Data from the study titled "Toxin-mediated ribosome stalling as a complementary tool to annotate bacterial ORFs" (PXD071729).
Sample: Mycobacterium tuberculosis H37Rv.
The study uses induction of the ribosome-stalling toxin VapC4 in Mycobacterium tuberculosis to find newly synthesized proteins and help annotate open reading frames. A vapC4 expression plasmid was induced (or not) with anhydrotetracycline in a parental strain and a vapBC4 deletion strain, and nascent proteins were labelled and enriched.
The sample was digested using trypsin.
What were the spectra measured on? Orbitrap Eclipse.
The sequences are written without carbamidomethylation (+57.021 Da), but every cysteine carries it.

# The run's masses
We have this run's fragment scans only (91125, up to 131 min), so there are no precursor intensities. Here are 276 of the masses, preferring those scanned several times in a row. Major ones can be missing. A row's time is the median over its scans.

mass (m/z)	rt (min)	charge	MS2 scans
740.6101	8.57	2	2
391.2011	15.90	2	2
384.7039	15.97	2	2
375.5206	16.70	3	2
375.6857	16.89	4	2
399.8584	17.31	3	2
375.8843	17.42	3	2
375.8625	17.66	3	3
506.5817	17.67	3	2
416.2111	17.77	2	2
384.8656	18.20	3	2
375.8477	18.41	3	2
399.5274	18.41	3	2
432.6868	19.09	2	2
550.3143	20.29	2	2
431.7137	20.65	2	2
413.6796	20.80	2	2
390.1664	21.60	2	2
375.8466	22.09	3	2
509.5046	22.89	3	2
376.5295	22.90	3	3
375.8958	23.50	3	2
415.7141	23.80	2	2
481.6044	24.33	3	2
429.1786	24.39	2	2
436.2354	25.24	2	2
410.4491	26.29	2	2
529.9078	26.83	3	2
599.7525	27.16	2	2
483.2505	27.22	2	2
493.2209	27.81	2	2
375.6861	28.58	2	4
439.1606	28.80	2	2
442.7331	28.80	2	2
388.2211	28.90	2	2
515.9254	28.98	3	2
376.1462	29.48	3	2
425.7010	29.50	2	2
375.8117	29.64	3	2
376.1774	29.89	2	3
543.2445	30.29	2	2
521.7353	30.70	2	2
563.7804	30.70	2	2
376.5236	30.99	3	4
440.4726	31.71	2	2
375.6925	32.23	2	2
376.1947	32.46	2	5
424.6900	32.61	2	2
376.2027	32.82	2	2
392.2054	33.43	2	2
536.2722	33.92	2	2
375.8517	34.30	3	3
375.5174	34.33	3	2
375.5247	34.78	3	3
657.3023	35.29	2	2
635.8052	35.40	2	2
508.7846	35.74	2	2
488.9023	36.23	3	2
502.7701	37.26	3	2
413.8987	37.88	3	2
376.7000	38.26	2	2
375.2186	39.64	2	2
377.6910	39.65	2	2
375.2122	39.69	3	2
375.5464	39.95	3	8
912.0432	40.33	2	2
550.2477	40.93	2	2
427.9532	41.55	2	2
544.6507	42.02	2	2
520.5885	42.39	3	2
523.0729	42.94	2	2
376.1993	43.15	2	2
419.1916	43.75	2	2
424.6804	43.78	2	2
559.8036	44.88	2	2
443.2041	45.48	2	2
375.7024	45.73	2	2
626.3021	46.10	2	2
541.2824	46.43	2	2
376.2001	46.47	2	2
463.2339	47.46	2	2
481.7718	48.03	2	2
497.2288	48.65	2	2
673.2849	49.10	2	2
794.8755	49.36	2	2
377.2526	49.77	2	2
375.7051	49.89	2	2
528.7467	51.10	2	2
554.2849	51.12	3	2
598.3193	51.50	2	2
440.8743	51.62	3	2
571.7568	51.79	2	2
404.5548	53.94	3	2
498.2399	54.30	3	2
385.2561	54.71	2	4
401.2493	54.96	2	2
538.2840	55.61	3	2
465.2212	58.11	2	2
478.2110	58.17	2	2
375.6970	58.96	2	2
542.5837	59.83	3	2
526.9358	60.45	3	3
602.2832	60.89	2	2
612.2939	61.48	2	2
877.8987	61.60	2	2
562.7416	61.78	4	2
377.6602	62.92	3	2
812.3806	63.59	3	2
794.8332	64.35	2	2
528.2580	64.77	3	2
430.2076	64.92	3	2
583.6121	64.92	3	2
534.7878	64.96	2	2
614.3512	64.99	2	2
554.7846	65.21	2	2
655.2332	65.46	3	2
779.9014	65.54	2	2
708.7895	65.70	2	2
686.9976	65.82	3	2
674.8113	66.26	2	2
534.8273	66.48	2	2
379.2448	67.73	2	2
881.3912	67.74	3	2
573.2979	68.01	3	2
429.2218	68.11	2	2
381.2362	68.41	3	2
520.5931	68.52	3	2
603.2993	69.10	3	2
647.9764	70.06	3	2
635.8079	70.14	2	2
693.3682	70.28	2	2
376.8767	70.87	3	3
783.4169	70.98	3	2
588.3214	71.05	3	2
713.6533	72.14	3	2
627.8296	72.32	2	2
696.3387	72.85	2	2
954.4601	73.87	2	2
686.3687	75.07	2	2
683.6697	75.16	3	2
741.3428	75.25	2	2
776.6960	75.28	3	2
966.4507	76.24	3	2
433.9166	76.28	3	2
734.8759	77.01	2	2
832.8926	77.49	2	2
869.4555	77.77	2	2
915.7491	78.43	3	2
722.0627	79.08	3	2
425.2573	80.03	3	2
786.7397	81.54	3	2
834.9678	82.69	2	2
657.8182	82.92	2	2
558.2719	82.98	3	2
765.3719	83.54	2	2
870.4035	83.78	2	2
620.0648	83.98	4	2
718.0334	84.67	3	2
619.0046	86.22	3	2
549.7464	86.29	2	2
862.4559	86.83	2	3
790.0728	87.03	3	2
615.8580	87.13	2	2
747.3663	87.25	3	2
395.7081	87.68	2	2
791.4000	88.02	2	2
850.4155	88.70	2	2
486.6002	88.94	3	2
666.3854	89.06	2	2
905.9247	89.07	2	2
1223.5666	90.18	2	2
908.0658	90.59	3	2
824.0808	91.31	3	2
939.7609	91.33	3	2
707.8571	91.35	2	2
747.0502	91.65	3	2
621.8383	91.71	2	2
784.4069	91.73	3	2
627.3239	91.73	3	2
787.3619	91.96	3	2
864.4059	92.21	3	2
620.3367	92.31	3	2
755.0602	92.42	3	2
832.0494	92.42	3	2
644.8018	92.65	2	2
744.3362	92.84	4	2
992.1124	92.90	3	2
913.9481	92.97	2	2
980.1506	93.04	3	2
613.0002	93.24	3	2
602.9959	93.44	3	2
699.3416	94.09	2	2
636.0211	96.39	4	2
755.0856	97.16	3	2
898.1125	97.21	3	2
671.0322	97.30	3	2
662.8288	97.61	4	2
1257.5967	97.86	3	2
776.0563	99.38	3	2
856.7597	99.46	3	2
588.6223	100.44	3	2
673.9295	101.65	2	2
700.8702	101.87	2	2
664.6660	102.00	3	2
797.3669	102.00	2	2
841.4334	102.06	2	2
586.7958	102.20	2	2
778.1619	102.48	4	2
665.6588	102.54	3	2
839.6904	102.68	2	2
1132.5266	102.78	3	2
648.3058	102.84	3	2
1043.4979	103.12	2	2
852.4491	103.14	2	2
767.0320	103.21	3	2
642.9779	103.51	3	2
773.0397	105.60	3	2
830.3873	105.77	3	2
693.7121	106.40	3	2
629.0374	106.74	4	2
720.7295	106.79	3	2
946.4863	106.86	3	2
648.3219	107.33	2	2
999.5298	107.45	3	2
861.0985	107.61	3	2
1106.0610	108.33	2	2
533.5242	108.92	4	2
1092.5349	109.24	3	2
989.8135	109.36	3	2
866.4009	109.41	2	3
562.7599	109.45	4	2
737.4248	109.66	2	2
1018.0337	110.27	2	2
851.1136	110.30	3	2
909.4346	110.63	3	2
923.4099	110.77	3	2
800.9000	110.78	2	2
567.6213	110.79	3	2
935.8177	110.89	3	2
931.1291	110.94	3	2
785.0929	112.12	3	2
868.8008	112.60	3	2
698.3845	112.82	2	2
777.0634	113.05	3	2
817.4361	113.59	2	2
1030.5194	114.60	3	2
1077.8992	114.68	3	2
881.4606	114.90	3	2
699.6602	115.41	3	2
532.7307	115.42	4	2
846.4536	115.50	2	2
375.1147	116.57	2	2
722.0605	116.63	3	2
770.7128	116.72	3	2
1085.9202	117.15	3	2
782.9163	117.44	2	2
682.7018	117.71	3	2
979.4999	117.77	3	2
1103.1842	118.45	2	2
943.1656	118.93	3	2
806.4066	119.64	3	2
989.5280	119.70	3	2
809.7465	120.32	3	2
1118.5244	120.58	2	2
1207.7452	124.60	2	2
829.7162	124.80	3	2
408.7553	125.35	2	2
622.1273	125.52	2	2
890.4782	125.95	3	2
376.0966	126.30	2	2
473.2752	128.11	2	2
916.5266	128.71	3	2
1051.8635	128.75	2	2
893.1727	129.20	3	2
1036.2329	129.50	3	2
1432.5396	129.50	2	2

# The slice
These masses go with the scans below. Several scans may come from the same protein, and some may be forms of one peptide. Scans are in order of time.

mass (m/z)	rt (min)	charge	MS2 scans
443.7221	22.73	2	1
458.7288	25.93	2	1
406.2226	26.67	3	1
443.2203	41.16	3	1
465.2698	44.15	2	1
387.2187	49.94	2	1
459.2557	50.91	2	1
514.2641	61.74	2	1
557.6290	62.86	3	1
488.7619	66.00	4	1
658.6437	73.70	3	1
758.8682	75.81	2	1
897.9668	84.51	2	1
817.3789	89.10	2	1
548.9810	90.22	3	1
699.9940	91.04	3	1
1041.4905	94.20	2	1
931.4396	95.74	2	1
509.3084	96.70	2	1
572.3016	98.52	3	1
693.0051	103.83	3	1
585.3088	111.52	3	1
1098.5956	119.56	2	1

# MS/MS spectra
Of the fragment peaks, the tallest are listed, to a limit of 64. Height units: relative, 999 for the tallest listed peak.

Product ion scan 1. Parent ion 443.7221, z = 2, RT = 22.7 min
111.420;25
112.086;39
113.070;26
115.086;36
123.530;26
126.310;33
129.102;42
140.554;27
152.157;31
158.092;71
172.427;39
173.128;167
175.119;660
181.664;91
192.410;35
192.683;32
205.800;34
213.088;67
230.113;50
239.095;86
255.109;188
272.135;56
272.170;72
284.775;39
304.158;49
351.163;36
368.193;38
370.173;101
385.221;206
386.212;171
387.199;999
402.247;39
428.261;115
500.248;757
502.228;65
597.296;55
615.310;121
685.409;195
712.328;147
Top candidate: DRLDPDR
Estimated probability: 0.99
Source protein: L-gulono-1,4-lactone dehydrogenase (Rv1771, P9WIT3)
Interpreted peaks:
175.119 y1
387.199 y3
502.228 y4
615.310 y5
386.212 y6 2+
272.135 b2
385.221 b3
500.248 b4
597.296 b5
712.328 b6
158.092 y1-NH3
370.173 y3-NH3
255.109 b2-NH3
368.193 b3-NH3
213.088 internal DP
112.086 immonium R-NH3

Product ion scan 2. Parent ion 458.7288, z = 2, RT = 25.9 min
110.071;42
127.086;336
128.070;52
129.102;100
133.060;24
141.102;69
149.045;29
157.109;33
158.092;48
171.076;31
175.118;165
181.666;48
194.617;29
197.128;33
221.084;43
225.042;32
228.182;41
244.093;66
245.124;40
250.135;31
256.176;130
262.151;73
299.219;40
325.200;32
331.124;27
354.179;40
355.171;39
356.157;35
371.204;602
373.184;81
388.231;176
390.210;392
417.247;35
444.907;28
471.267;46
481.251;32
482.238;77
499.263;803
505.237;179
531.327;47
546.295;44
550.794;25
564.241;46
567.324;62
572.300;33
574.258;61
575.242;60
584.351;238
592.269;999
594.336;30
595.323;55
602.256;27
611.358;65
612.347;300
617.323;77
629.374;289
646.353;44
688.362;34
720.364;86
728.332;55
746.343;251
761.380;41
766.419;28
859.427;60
Top candidate: NNAAEIER
Estimated probability: 0.90
Source protein: Possible epoxide hydrolase EphE (Epoxide hydratase) (Arene-oxide hydratase) (ephE, I6YCQ4)
Interpreted peaks:
175.118 y1
417.247 y3
546.295 y4
617.323 y5
688.362 y6
157.109 y1-H2O
158.092 y1-NH3

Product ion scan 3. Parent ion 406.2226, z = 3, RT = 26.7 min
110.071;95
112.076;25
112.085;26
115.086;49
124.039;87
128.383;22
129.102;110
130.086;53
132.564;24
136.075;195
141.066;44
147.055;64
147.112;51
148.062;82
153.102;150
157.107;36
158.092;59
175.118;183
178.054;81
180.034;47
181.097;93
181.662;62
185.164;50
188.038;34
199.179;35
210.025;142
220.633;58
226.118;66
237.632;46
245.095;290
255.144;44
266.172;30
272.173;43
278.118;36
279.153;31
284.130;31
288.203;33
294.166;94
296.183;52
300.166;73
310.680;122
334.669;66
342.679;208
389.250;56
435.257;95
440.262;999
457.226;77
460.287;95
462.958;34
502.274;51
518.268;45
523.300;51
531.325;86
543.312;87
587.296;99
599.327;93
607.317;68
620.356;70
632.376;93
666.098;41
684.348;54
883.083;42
Top candidate: RHYQTAATLR
Estimated probability: 0.99
Source protein: L-gulono-1,4-lactone dehydrogenase (Rv1771, P9WIT3)
Interpreted peaks:
175.118 y1
288.203 y2
389.250 y3
460.287 y4
531.325 y5
632.376 y6
294.166 b2
457.226 b3
157.107 y1-H2O
158.092 y1-NH3
334.669 b5-H2O 2+
266.172 a2
110.071 immonium H
136.075 immonium Y

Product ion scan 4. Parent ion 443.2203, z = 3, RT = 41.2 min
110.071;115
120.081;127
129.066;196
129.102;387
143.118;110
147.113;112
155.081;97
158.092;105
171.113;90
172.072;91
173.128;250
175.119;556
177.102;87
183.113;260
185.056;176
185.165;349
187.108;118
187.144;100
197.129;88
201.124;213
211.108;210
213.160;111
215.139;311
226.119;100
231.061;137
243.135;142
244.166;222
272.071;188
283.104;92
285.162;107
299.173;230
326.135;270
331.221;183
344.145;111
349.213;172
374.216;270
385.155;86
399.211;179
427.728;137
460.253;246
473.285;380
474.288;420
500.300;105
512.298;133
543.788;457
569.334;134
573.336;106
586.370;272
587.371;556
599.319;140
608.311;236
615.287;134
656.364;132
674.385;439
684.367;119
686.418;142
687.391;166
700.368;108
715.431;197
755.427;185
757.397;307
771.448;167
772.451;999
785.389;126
Top candidate: ECLAPGTSISHR
Estimated probability: 0.99
Source protein: CRISPR system Cms protein Csm5 (csm5, P9WJF5)
Interpreted peaks:
175.119 y1
399.211 y3
512.298 y4
599.319 y5
700.368 y6
757.397 y7
427.728 y8 2+
158.092 y1-NH3
272.071 b2-H2O
385.155 b3-H2O
110.071 immonium H

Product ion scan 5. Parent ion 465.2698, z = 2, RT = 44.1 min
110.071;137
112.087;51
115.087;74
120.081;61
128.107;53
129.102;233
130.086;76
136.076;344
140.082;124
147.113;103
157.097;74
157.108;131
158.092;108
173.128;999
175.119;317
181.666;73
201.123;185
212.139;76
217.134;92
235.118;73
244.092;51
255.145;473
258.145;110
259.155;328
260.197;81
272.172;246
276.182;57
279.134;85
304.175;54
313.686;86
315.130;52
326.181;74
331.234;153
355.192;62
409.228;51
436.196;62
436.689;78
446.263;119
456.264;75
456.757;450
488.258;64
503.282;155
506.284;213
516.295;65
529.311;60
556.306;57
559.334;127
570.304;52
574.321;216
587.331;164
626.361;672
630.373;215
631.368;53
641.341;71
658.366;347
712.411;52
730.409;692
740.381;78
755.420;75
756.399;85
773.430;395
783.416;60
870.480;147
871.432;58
Top candidate: RFPSVAPR
Estimated probability: 0.99
Source protein: L-gulono-1,4-lactone dehydrogenase (Rv1771, P9WIT3)
Interpreted peaks:
175.119 y1
272.172 y2
529.311 y5
626.361 y6
313.686 y6 2+
773.430 y7
304.175 b2
488.258 b4
587.331 b5
658.366 b6
755.420 b7
157.108 y1-H2O
158.092 y1-NH3
255.145 y2-NH3
326.181 y3-NH3
756.399 y7-NH3
570.304 b5-NH3
641.341 b6-NH3
276.182 a2
559.334 a5
630.373 a6
456.264 prec-H2O 2+
456.757 prec-NH3 2+
258.145 internal SVA
112.087 immonium R-NH3
120.081 immonium F

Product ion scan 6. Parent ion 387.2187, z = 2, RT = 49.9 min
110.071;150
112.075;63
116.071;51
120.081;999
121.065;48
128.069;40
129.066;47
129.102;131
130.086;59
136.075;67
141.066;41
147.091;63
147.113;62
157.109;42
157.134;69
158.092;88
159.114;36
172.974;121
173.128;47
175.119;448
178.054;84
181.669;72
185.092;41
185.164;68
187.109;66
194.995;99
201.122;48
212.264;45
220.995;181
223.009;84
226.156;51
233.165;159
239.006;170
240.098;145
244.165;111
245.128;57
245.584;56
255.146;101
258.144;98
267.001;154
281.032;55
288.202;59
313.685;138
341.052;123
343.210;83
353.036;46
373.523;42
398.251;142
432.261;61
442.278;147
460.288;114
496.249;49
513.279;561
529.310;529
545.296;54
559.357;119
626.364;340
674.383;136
Compared with scan 5, this peptide measures about 156.10 Da lighter. Shared peaks include that scan's y1, y5, y6 and y6 2+.
Top candidate: FPSVAPR
Estimated probability: 0.99
Source protein: L-gulono-1,4-lactone dehydrogenase (Rv1771, P9WIT3)
Interpreted peaks:
175.119 y1
343.210 y3
442.278 y4
529.310 y5
626.364 y6
313.685 y6 2+
245.128 b2
157.109 y1-H2O
158.092 y1-NH3
255.146 y2-NH3
258.144 internal SVA
120.081 immonium F

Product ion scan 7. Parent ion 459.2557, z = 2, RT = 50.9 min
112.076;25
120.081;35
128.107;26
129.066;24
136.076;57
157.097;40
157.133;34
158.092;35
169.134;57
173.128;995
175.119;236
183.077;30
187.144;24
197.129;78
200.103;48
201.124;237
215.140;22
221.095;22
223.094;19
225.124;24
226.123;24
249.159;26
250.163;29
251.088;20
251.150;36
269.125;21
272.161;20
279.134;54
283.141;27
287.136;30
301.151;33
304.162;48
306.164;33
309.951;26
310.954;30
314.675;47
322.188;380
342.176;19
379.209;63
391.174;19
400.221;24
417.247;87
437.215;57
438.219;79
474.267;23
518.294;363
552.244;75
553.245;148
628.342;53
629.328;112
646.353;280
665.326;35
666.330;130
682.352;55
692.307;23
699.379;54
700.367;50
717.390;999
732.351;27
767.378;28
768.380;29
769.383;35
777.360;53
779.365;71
Top candidate: SLAQTLER
Estimated probability: 0.99
Source protein: L-gulono-1,4-lactone dehydrogenase (Rv1771, P9WIT3)
Interpreted peaks:
175.119 y1
304.162 y2
417.247 y3
518.294 y4
646.353 y5
717.390 y6
201.124 b2
272.161 b3
400.221 b4
158.092 y1-NH3
287.136 y2-NH3
628.342 y5-H2O
629.328 y5-NH3
314.675 y5-H2O 2+
699.379 y6-H2O
700.367 y6-NH3
173.128 a2
187.144 internal TL-CO
197.129 internal TL-H2O
200.103 internal AQ
215.140 internal TL
283.141 internal AQT-H2O
301.151 internal AQT

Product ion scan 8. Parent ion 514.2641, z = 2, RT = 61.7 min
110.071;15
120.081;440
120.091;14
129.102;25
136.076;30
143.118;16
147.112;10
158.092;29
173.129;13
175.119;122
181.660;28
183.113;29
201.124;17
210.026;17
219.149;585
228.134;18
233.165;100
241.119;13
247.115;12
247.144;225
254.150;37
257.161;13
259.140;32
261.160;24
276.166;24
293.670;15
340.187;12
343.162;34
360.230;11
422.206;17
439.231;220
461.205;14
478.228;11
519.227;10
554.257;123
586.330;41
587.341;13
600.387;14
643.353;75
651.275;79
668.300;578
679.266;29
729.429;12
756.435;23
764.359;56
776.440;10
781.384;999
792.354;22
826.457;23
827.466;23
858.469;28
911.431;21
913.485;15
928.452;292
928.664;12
Top candidate: VFLNDYTR
Estimated probability: 0.99
Source protein: L-gulono-1,4-lactone dehydrogenase (Rv1771, P9WIT3)
Interpreted peaks:
175.119 y1
276.166 y2
439.231 y3
554.257 y4
668.300 y5
781.384 y6
928.452 y7
247.144 b2
360.230 b3
158.092 y1-NH3
259.140 y2-NH3
422.206 y3-NH3
651.275 y5-NH3
764.359 y6-NH3
911.431 y7-NH3
219.149 a2
228.134 internal LN
233.165 internal FL-CO
261.160 internal FL
343.162 internal LND
120.081 immonium F
136.076 immonium Y

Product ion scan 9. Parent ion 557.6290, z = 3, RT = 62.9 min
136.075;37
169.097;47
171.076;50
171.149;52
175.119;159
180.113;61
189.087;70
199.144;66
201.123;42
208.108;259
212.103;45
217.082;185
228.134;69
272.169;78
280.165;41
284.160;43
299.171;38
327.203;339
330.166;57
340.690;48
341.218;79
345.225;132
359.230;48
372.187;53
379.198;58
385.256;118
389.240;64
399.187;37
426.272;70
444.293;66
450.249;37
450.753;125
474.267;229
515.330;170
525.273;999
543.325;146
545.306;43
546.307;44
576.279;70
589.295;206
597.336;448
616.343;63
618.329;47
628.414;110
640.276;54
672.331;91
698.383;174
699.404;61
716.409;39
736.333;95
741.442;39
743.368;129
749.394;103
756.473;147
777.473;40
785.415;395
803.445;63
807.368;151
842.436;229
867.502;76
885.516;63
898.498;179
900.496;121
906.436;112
Top candidate: TDTVTSGAAPAGVPGTLR
Estimated probability: 0.90
Source protein: 3'-phosphoadenosine 5'-phosphate phosphatase (cysQ, P9WKJ1)
Interpreted peaks:
175.119 y1
543.325 y5
272.169 y5 2+
867.502 y9
785.415 y17 2+
217.082 b2
399.187 b4-H2O
189.087 a2
Further peaks fit a co-eluting peptide: TDLSTPDLPR, 2+, precursor 557.79. Ions: b3 330.166, y3 385.256, y5 597.336, y6 698.383, y8 898.498

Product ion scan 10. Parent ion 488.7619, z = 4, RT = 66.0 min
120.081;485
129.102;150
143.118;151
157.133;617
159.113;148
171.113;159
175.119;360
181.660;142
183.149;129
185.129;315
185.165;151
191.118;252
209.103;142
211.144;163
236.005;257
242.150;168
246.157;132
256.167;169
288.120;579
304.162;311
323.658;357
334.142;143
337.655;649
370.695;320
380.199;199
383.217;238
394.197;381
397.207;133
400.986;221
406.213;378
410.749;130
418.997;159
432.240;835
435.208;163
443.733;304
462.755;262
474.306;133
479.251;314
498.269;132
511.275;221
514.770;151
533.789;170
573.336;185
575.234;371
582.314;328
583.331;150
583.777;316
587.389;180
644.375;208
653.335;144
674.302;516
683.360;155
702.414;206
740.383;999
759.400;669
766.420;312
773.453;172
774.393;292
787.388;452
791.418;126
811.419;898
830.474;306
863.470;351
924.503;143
Top candidate: AHNHDVLVAALAGTAQHAR
Estimated probability: 0.99
Source protein: Putative monooxygenase Rv1533 (Rv1533, O06179)
Interpreted peaks:
175.119 y1
246.157 y2
383.217 y3
511.275 y4
582.314 y5
683.360 y6
740.383 y7
370.695 y7 2+
811.419 y8
406.213 y8 2+
924.503 y9
462.755 y9 2+
498.269 y10 2+
533.789 y11 2+
583.331 y12 2+
209.103 b2
575.234 b5
288.120 b5 2+
674.302 b6
337.655 b6 2+
787.388 b7
394.197 b7 2+
443.733 b8 2+
479.251 b9 2+
514.770 b10 2+
397.207 y8-H2O 2+
863.470 y17-H2O 2+
143.118 internal VA-CO
157.133 internal AL-CO
171.113 internal VA
185.129 internal AL
242.150 internal VAA
256.167 internal AAL

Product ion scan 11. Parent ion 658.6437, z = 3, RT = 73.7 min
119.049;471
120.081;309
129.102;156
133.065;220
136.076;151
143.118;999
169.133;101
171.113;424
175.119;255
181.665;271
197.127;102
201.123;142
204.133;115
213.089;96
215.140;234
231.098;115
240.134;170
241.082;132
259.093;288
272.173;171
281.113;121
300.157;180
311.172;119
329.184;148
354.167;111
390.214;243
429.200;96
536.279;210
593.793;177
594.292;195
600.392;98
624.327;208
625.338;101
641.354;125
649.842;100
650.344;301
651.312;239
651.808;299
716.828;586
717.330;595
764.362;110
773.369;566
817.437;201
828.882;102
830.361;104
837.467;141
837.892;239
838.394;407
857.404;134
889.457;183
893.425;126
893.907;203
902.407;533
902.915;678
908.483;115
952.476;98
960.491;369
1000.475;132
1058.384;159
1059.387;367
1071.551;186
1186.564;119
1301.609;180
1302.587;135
Top candidate: AVEEIMDDYAGRPHWGK
Estimated probability: 0.99
Source protein: L-gulono-1,4-lactone dehydrogenase (Rv1771, P9WIT3)
Interpreted peaks:
204.133 y2
390.214 y3
624.327 y5
908.483 y8
1071.551 y9
536.279 y9 2+
1186.564 y10
593.793 y10 2+
1301.609 y11
651.312 y11 2+
716.828 y12 2+
773.369 y13 2+
837.892 y14 2+
902.407 y15 2+
171.113 b2
300.157 b3
429.200 b4
129.102 y1-H2O
764.362 y13-H2O 2+
828.882 y14-H2O 2+
893.907 y15-NH3 2+
143.118 a2
231.098 internal EE-CO
241.082 internal EE-H2O
259.093 internal EE
136.076 immonium Y
594.292 y10 2+ 13C
651.808 y11 2+ 13C
717.330 y12 2+ 13C
838.394 y14 2+ 13C
902.915 y15 2+ 13C

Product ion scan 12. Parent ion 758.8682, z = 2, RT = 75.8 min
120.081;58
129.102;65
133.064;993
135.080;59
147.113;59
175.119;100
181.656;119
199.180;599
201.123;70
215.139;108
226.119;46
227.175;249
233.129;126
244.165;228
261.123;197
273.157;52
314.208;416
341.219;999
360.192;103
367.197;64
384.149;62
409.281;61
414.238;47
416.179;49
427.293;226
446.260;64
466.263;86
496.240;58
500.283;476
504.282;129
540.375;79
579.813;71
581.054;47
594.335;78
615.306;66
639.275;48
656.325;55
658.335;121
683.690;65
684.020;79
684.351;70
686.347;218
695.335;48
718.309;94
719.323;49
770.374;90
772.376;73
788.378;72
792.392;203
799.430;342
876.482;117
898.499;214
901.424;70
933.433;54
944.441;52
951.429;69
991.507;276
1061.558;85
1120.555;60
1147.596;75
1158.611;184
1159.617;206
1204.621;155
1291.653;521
Top candidate: GDADPYVLADPVER
Estimated probability: 0.99
Source protein: Possible epoxide hydrolase EphE (Epoxide hydratase) (Arene-oxide hydratase) (ephE, I6YCQ4)
Interpreted peaks:
175.119 y1
500.283 y4
615.306 y5
686.347 y6
799.430 y7
898.499 y8
1061.558 y9
1158.611 y10
579.813 y10 2+
718.309 b7
1159.617 y10 13C
Further peaks fit a co-eluting peptide: ILSGGVDSTALYPPK, 2+, precursor 759.41. Ions: y1 147.113, b2 227.175, y2 244.165, b3 314.208, y3 341.219, y4 504.282, y8 876.482, y9 991.507, y11 1147.596, y12 1204.621, y13 1291.653

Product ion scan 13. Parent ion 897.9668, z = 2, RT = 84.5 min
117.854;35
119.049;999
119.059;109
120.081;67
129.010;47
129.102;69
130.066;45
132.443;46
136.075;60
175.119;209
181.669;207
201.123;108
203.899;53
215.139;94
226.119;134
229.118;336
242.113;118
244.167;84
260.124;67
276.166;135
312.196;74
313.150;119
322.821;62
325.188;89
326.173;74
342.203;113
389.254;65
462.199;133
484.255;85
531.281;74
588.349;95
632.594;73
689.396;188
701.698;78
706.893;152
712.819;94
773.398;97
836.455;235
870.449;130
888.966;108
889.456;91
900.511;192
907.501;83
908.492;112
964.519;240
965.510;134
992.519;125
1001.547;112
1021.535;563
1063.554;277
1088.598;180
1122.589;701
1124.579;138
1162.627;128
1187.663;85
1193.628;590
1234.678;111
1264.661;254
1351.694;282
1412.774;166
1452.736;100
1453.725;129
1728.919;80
Top candidate: VELTSAATGGAFTAQITR isolated at M+1
Estimated probability: 0.90
Source protein: Sulfate/thiosulfate import ATP-binding protein CysA (cysA, P9WQM1)
Interpreted peaks:
175.119 y1
276.166 y2
389.254 y3
588.349 y5
689.396 y6
836.455 y7
907.501 y8
964.519 y9
1021.535 y10
1122.589 y11
1193.628 y12
1264.661 y13
1351.694 y14
1452.736 y15
229.118 b2
342.203 b3
773.398 b8
201.123 a2
888.966 prec-NH3 2+
215.139 internal LT
242.113 internal TSA-H2O
260.124 internal TSA
120.081 immonium F

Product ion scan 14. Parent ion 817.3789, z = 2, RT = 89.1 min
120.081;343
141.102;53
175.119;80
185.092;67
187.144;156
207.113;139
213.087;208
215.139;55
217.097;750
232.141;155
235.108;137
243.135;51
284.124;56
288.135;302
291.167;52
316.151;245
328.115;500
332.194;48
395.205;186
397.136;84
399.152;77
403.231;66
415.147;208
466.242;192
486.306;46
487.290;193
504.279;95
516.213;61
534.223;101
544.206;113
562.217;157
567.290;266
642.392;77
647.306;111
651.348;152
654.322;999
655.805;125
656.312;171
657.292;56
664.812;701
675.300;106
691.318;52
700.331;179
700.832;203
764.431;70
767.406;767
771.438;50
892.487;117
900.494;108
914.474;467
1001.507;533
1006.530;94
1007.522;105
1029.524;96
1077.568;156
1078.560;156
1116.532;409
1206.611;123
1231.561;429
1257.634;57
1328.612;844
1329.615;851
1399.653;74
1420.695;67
Top candidate: FSAPDDSFLSTAYGR
Estimated probability: 0.99
Source protein: L-gulono-1,4-lactone dehydrogenase (Rv1771, P9WIT3)
Interpreted peaks:
175.119 y1
232.141 y2
395.205 y3
466.242 y4
567.290 y5
654.322 y6
767.406 y7
914.474 y8
1001.507 y9
1116.532 y10
1231.561 y11
1328.612 y12
664.812 y12 2+
1399.653 y13
700.331 y13 2+
235.108 b2
655.805 y12-H2O 2+
691.318 y13-H2O 2+
217.097 b2-H2O
288.135 b3-H2O
207.113 a2
185.092 internal PD-CO
213.087 internal PD
284.124 internal APD
328.115 internal PDD
399.152 internal APDD
415.147 internal PDDS
562.217 internal PDDSF
675.300 internal PDDSFL
120.081 immonium F
656.312 y12-H2O 2+ 13C
700.832 y13 2+ 13C
1329.615 y12 13C
Further peaks fit a co-eluting peptide: SDLLEANGAIFTAQGK, 2+, precursor 817.92. Ions: b3 316.151, y3 332.194, y4 403.231, y5 504.279, y6 651.348, y7 764.431, y9 892.487, y10 1006.530, y11 1077.568, y12 1206.611

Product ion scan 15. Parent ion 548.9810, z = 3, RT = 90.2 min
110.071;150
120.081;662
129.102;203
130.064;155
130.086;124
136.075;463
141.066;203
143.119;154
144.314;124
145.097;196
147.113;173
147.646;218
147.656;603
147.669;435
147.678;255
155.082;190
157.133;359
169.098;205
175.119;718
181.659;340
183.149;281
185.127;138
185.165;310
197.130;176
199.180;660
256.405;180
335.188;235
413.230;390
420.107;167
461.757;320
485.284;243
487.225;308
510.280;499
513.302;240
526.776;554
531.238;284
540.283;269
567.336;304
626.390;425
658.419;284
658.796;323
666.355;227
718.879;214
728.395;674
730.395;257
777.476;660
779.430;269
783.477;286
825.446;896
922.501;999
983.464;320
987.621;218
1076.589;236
Top candidate: LIASALGPPPPDLVER
Estimated probability: 0.90
Source protein: Putative monooxygenase Rv1533 (Rv1533, O06179)
Interpreted peaks:
175.119 y1
728.395 y6
825.446 y7
413.230 y7 2+
922.501 y8
461.757 y8 2+
510.280 y9 2+
1076.589 y10
626.390 b7
199.180 a2

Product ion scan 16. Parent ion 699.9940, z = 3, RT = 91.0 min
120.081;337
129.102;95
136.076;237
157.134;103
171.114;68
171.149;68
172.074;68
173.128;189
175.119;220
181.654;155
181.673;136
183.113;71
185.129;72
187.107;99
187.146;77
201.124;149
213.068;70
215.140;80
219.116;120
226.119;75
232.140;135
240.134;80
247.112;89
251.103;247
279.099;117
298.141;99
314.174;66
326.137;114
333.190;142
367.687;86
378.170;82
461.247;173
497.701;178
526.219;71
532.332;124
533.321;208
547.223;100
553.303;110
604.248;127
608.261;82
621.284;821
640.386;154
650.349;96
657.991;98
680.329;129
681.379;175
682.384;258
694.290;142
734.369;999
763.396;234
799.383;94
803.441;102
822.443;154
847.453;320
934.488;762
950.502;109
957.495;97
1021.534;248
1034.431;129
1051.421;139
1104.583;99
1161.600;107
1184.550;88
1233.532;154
Top candidate: M(+15.99)VGENFENGGLSLICQTGR
Estimated probability: 0.99
Source protein: L-gulono-1,4-lactone dehydrogenase (Rv1771, P9WIT3)
Interpreted peaks:
175.119 y1
232.140 y2
333.190 y3
461.247 y4
621.284 y5
734.369 y6
367.687 y6 2+
847.453 y7
934.488 y8
1104.583 y10
1161.600 y11
247.112 b2
547.223 b5
694.290 b6
1051.421 b10
604.248 y5-NH3
183.113 b2-CH4SO
240.134 b3-CH4SO
1233.532 b12-H2O
219.116 a2
171.114 internal GL
172.074 internal NG
173.128 internal LS-CO
201.124 internal LS
120.081 immonium F
Further peaks fit a co-eluting peptide: DYVAQFEASALGK, 2+, precursor 699.85. Ions: b2 279.099, b3 378.170, y8 822.443, y9 950.502, y10 1021.534

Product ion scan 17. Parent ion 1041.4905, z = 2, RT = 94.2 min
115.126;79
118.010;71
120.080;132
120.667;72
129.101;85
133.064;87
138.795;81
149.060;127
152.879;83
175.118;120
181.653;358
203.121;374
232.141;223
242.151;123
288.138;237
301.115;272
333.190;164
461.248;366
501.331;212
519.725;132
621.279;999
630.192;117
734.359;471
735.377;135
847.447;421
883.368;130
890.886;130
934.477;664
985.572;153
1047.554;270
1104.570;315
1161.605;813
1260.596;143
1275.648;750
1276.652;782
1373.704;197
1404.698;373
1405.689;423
Relative to scan 16, the neutral mass is about 15.99 Da lighter. The peaks in common include scan 16's y2, y3, y4, y5, y6, y7, y8 and y11.
Top candidate: MVGENFENGGLSLICQTGR
Estimated probability: 0.99
Source protein: L-gulono-1,4-lactone dehydrogenase (Rv1771, P9WIT3)
Interpreted peaks:
175.118 y1
232.141 y2
333.190 y3
461.248 y4
621.279 y5
734.359 y6
847.447 y7
934.477 y8
1047.554 y9
1161.605 y11
1275.648 y12
1404.698 y13
288.138 b3
203.121 a2
301.115 internal GEN
120.080 immonium F
1276.652 y12 13C
1405.689 y13 13C

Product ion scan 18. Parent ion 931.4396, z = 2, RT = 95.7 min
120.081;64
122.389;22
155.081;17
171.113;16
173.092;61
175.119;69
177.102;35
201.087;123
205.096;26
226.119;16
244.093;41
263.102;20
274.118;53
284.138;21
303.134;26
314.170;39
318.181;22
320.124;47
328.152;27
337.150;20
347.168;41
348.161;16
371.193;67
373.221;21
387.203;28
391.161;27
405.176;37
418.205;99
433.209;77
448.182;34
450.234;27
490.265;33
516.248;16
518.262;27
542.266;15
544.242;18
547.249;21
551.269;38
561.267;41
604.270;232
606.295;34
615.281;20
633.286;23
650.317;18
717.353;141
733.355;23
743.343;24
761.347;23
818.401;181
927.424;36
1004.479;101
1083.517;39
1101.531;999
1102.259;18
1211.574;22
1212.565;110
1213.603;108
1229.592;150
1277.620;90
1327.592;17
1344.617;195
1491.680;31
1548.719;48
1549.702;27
Top candidate: AEIGFDQPWTLGEAGDR
Estimated probability: 0.99
Source protein: 3'-phosphoadenosine 5'-phosphate phosphatase (cysQ, P9WKJ1)
Interpreted peaks:
175.119 y1
347.168 y3
418.205 y4
547.249 y5
604.270 y6
717.353 y7
818.401 y8
1004.479 y9
1101.531 y10
551.269 y10 2+
1229.592 y11
1344.617 y12
1491.680 y13
1548.719 y14
201.087 b2
314.170 b3
371.193 b4
518.262 b5
633.286 b6
761.347 b7
1083.517 y10-H2O
542.266 y10-H2O 2+
1211.574 y11-H2O
1212.565 y11-NH3
606.295 y11-H2O 2+
1327.592 y12-NH3
615.281 b6-H2O
743.343 b7-H2O
173.092 a2
490.265 a5
733.355 a7
171.113 internal IG
177.102 internal GF-CO
205.096 internal GF
226.119 internal QP
244.093 internal DQ
263.102 internal FD
284.138 internal PW
318.181 internal IGF
320.124 internal GFD
391.161 internal FDQ
433.209 internal IGFD
448.182 internal GFDQ
120.081 immonium F

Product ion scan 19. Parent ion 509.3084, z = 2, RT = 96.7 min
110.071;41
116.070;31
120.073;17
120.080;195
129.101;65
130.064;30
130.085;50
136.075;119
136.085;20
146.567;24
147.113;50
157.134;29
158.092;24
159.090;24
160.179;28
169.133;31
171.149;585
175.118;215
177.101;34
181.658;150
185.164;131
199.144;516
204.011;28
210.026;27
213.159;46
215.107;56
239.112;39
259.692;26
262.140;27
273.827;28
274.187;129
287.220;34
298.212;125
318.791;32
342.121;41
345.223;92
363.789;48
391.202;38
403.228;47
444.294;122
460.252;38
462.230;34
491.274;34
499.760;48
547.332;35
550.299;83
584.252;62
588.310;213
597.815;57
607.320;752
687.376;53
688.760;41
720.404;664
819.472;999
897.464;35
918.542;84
Top candidate: VVVLGFEVR
Estimated probability: 0.99
Source protein: Sulfate/thiosulfate import ATP-binding protein CysA (cysA, P9WQM1)
Interpreted peaks:
175.118 y1
274.187 y2
403.228 y3
550.299 y4
607.320 y5
720.404 y6
819.472 y7
918.542 y8
199.144 b2
298.212 b3
158.092 y1-NH3
171.149 a2
185.164 internal VL-CO
213.159 internal VL
120.080 immonium F

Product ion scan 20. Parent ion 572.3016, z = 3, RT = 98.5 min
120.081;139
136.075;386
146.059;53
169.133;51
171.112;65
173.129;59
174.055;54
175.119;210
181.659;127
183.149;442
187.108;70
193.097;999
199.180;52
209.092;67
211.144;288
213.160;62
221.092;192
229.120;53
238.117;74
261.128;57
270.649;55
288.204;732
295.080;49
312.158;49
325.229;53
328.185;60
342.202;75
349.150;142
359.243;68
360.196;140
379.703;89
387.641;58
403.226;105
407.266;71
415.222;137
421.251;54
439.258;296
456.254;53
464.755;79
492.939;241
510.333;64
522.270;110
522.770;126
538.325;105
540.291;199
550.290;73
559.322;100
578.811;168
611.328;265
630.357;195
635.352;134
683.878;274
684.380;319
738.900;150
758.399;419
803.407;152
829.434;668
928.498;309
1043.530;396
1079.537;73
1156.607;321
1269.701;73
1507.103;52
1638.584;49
Top candidate: GYQPLLDVAFAHDIR
Estimated probability: 0.99
Source protein: Putative monooxygenase Rv1533 (Rv1533, O06179)
Interpreted peaks:
175.119 y1
288.204 y2
403.226 y3
540.291 y4
270.649 y4 2+
611.328 y5
758.399 y6
379.703 y6 2+
829.434 y7
415.222 y7 2+
928.498 y8
464.755 y8 2+
1043.530 y9
522.270 y9 2+
1156.607 y10
578.811 y10 2+
1269.701 y11
635.352 y11 2+
683.878 y12 2+
456.254 y12 3+
221.092 b2
349.150 b3
738.900 y13-H2O 2+
193.097 a2
171.112 internal VA
183.149 internal PL-CO
211.144 internal PL
229.120 internal LD
328.185 internal LDV
342.202 internal LLD
439.258 internal PLLD
538.325 internal PLLDV
120.081 immonium F
136.075 immonium Y
522.770 y9 2+ 13C
684.380 y12 2+ 13C

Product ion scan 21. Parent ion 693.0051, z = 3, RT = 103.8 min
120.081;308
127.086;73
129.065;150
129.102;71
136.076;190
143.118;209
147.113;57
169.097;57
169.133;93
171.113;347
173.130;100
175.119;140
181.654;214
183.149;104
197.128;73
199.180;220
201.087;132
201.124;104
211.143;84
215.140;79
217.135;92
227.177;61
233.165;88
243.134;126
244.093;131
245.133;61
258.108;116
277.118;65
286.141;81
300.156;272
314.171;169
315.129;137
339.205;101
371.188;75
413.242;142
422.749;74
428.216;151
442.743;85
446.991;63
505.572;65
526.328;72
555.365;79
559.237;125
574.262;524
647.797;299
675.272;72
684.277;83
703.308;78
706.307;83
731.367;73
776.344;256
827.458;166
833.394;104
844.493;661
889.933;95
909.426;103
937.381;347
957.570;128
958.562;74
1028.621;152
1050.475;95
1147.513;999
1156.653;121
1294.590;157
Top candidate: VAELLGAEFPICAFSHCR
Estimated probability: 0.99
Source protein: Putative monooxygenase Rv1533 (Rv1533, O06179)
Interpreted peaks:
175.119 y1
559.237 y4
706.307 y5
937.381 y7
1050.475 y8
1147.513 y9
574.262 y9 2+
1294.590 y10
647.797 y10 2+
776.344 y13 2+
171.113 b2
300.156 b3
413.242 b4
526.328 b5
703.308 y11-H2O 2+
143.118 a2
129.065 internal GA
183.149 internal PI-CO
199.180 internal LL-CO
201.087 internal AE
211.143 internal PI
215.140 internal EL-CO
227.177 internal LL
243.134 internal EL
258.108 internal GAE
277.118 internal EF
314.171 internal AEL
120.081 immonium F
Further peaks fit a co-eluting peptide: IDGAALPWSLTLK, 2+, precursor 692.90. Ions: y1 147.113, b3 286.141, b5 428.216, y7 844.493, y9 1028.621

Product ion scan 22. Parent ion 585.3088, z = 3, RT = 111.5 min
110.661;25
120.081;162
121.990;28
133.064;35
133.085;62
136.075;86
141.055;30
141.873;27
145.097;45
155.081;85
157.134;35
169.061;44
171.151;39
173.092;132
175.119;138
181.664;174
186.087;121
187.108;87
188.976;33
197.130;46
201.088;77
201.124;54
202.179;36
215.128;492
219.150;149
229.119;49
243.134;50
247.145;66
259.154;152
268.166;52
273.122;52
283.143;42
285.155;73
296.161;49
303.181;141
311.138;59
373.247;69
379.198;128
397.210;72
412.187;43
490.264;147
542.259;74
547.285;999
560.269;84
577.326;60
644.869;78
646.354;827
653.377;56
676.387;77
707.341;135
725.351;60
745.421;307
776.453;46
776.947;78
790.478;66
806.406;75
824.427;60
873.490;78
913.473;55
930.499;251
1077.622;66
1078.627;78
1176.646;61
Top candidate: ELATYFVGQVVGSLDR
Estimated probability: 0.99
Source protein: Putative monooxygenase Rv1533 (Rv1533, O06179)
Interpreted peaks:
175.119 y1
490.264 y4
547.285 y5
646.354 y6
745.421 y7
873.490 y8
930.499 y9
1176.646 y11
243.134 b2
725.351 b6
824.427 b7
273.122 y2-NH3
913.473 y9-NH3
296.161 b3-H2O
397.210 b4-H2O
560.269 b5-H2O
707.341 b6-H2O
806.406 b7-H2O
145.097 internal AT-CO
155.081 internal AT-H2O
173.092 internal AT
186.087 internal GQ
201.124 internal SL
219.150 internal FV-CO
229.119 internal LD
247.145 internal FV
283.143 internal YF-CO
285.155 internal VGQ
311.138 internal YF
412.187 internal TYF
120.081 immonium F
136.075 immonium Y

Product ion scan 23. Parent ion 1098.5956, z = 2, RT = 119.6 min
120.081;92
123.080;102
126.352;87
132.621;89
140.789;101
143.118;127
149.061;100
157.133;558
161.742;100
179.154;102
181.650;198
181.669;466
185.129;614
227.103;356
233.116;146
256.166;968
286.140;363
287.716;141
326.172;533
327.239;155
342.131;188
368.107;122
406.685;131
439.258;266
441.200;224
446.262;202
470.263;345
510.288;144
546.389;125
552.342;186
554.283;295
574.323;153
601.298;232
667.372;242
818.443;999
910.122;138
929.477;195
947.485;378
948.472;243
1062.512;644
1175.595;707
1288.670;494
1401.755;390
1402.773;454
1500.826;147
Top candidate: ALAVDPEVLLLDEPFGALDAK
Estimated probability: 0.99
Source protein: Sulfate/thiosulfate import ATP-binding protein CysA (cysA, P9WQM1)
Interpreted peaks:
446.262 y4
574.323 y6
818.443 y8
947.485 y9
1062.512 y10
1175.595 y11
1288.670 y12
1401.755 y13
1500.826 y14
185.129 b2
256.166 b3
470.263 b5
929.477 y9-H2O
157.133 a2
227.103 internal PE
286.140 internal AVD
326.172 internal PEV
342.131 internal DPE
439.258 internal PEVL
441.200 internal VDPE
552.342 internal PEVLL
601.298 internal PFGALD
120.081 immonium F

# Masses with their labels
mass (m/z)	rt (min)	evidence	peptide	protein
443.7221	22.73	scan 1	DRLDPDR	Rv1771
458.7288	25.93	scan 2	NNAAEIER	ephE
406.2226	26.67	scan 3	RHYQTAATLR	Rv1771
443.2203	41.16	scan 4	ECLAPGTSISHR	csm5
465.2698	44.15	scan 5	RFPSVAPR	Rv1771
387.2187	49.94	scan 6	FPSVAPR	Rv1771
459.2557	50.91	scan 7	SLAQTLER	Rv1771
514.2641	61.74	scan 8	VFLNDYTR	Rv1771
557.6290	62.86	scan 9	TDTVTSGAAPAGVPGTLR	cysQ
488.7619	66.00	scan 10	AHNHDVLVAALAGTAQHAR	Rv1533
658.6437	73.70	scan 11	AVEEIMDDYAGRPHWGK	Rv1771
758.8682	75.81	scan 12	GDADPYVLADPVER	ephE
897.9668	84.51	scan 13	VELTSAATGGAFTAQITR isolated at M+1	cysA
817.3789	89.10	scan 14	FSAPDDSFLSTAYGR	Rv1771
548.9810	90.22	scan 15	LIASALGPPPPDLVER	Rv1533
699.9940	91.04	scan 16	M(+15.99)VGENFENGGLSLICQTGR	Rv1771
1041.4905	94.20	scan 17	MVGENFENGGLSLICQTGR	Rv1771
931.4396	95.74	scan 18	AEIGFDQPWTLGEAGDR	cysQ
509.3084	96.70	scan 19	VVVLGFEVR	cysA
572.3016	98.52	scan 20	GYQPLLDVAFAHDIR	Rv1533
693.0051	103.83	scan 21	VAELLGAEFPICAFSHCR	Rv1533
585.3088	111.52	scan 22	ELATYFVGQVVGSLDR	Rv1533
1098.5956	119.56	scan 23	ALAVDPEVLLLDEPFGALDAK	cysA

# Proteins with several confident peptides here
- Scans 1, 3, 5, 6, 7, 8, 11, 14, 16 and 17: 9 peptides of L-gulono-1,4-lactone dehydrogenase (Rv1771, P9WIT3). These scans cover residues 190-197, 240-266, 334-348, 369-395 and 409-423 of its 428 residues.
- Scans 2 and 12: 2 peptides of Possible epoxide hydrolase EphE (Epoxide hydratase) (Arene-oxide hydratase) (ephE, I6YCQ4). These scans cover residues 192-199 and 271-284 of its 327 residues.
- Scans 9 and 18: 2 peptides of 3'-phosphoadenosine 5'-phosphate phosphatase (cysQ, P9WKJ1). These scans cover residues 35-51 and 141-158 of its 267 residues.
- Scans 10, 15, 20, 21 and 22: 5 peptides of Putative monooxygenase Rv1533 (Rv1533, O06179). These scans cover residues 5-22, 128-177 and 332-347 of its 375 residues.
- Scans 13, 19 and 23: 3 peptides of Sulfate/thiosulfate import ATP-binding protein CysA (cysA, P9WQM1). These scans cover residues 148-168 and 281-307 of its 351 residues.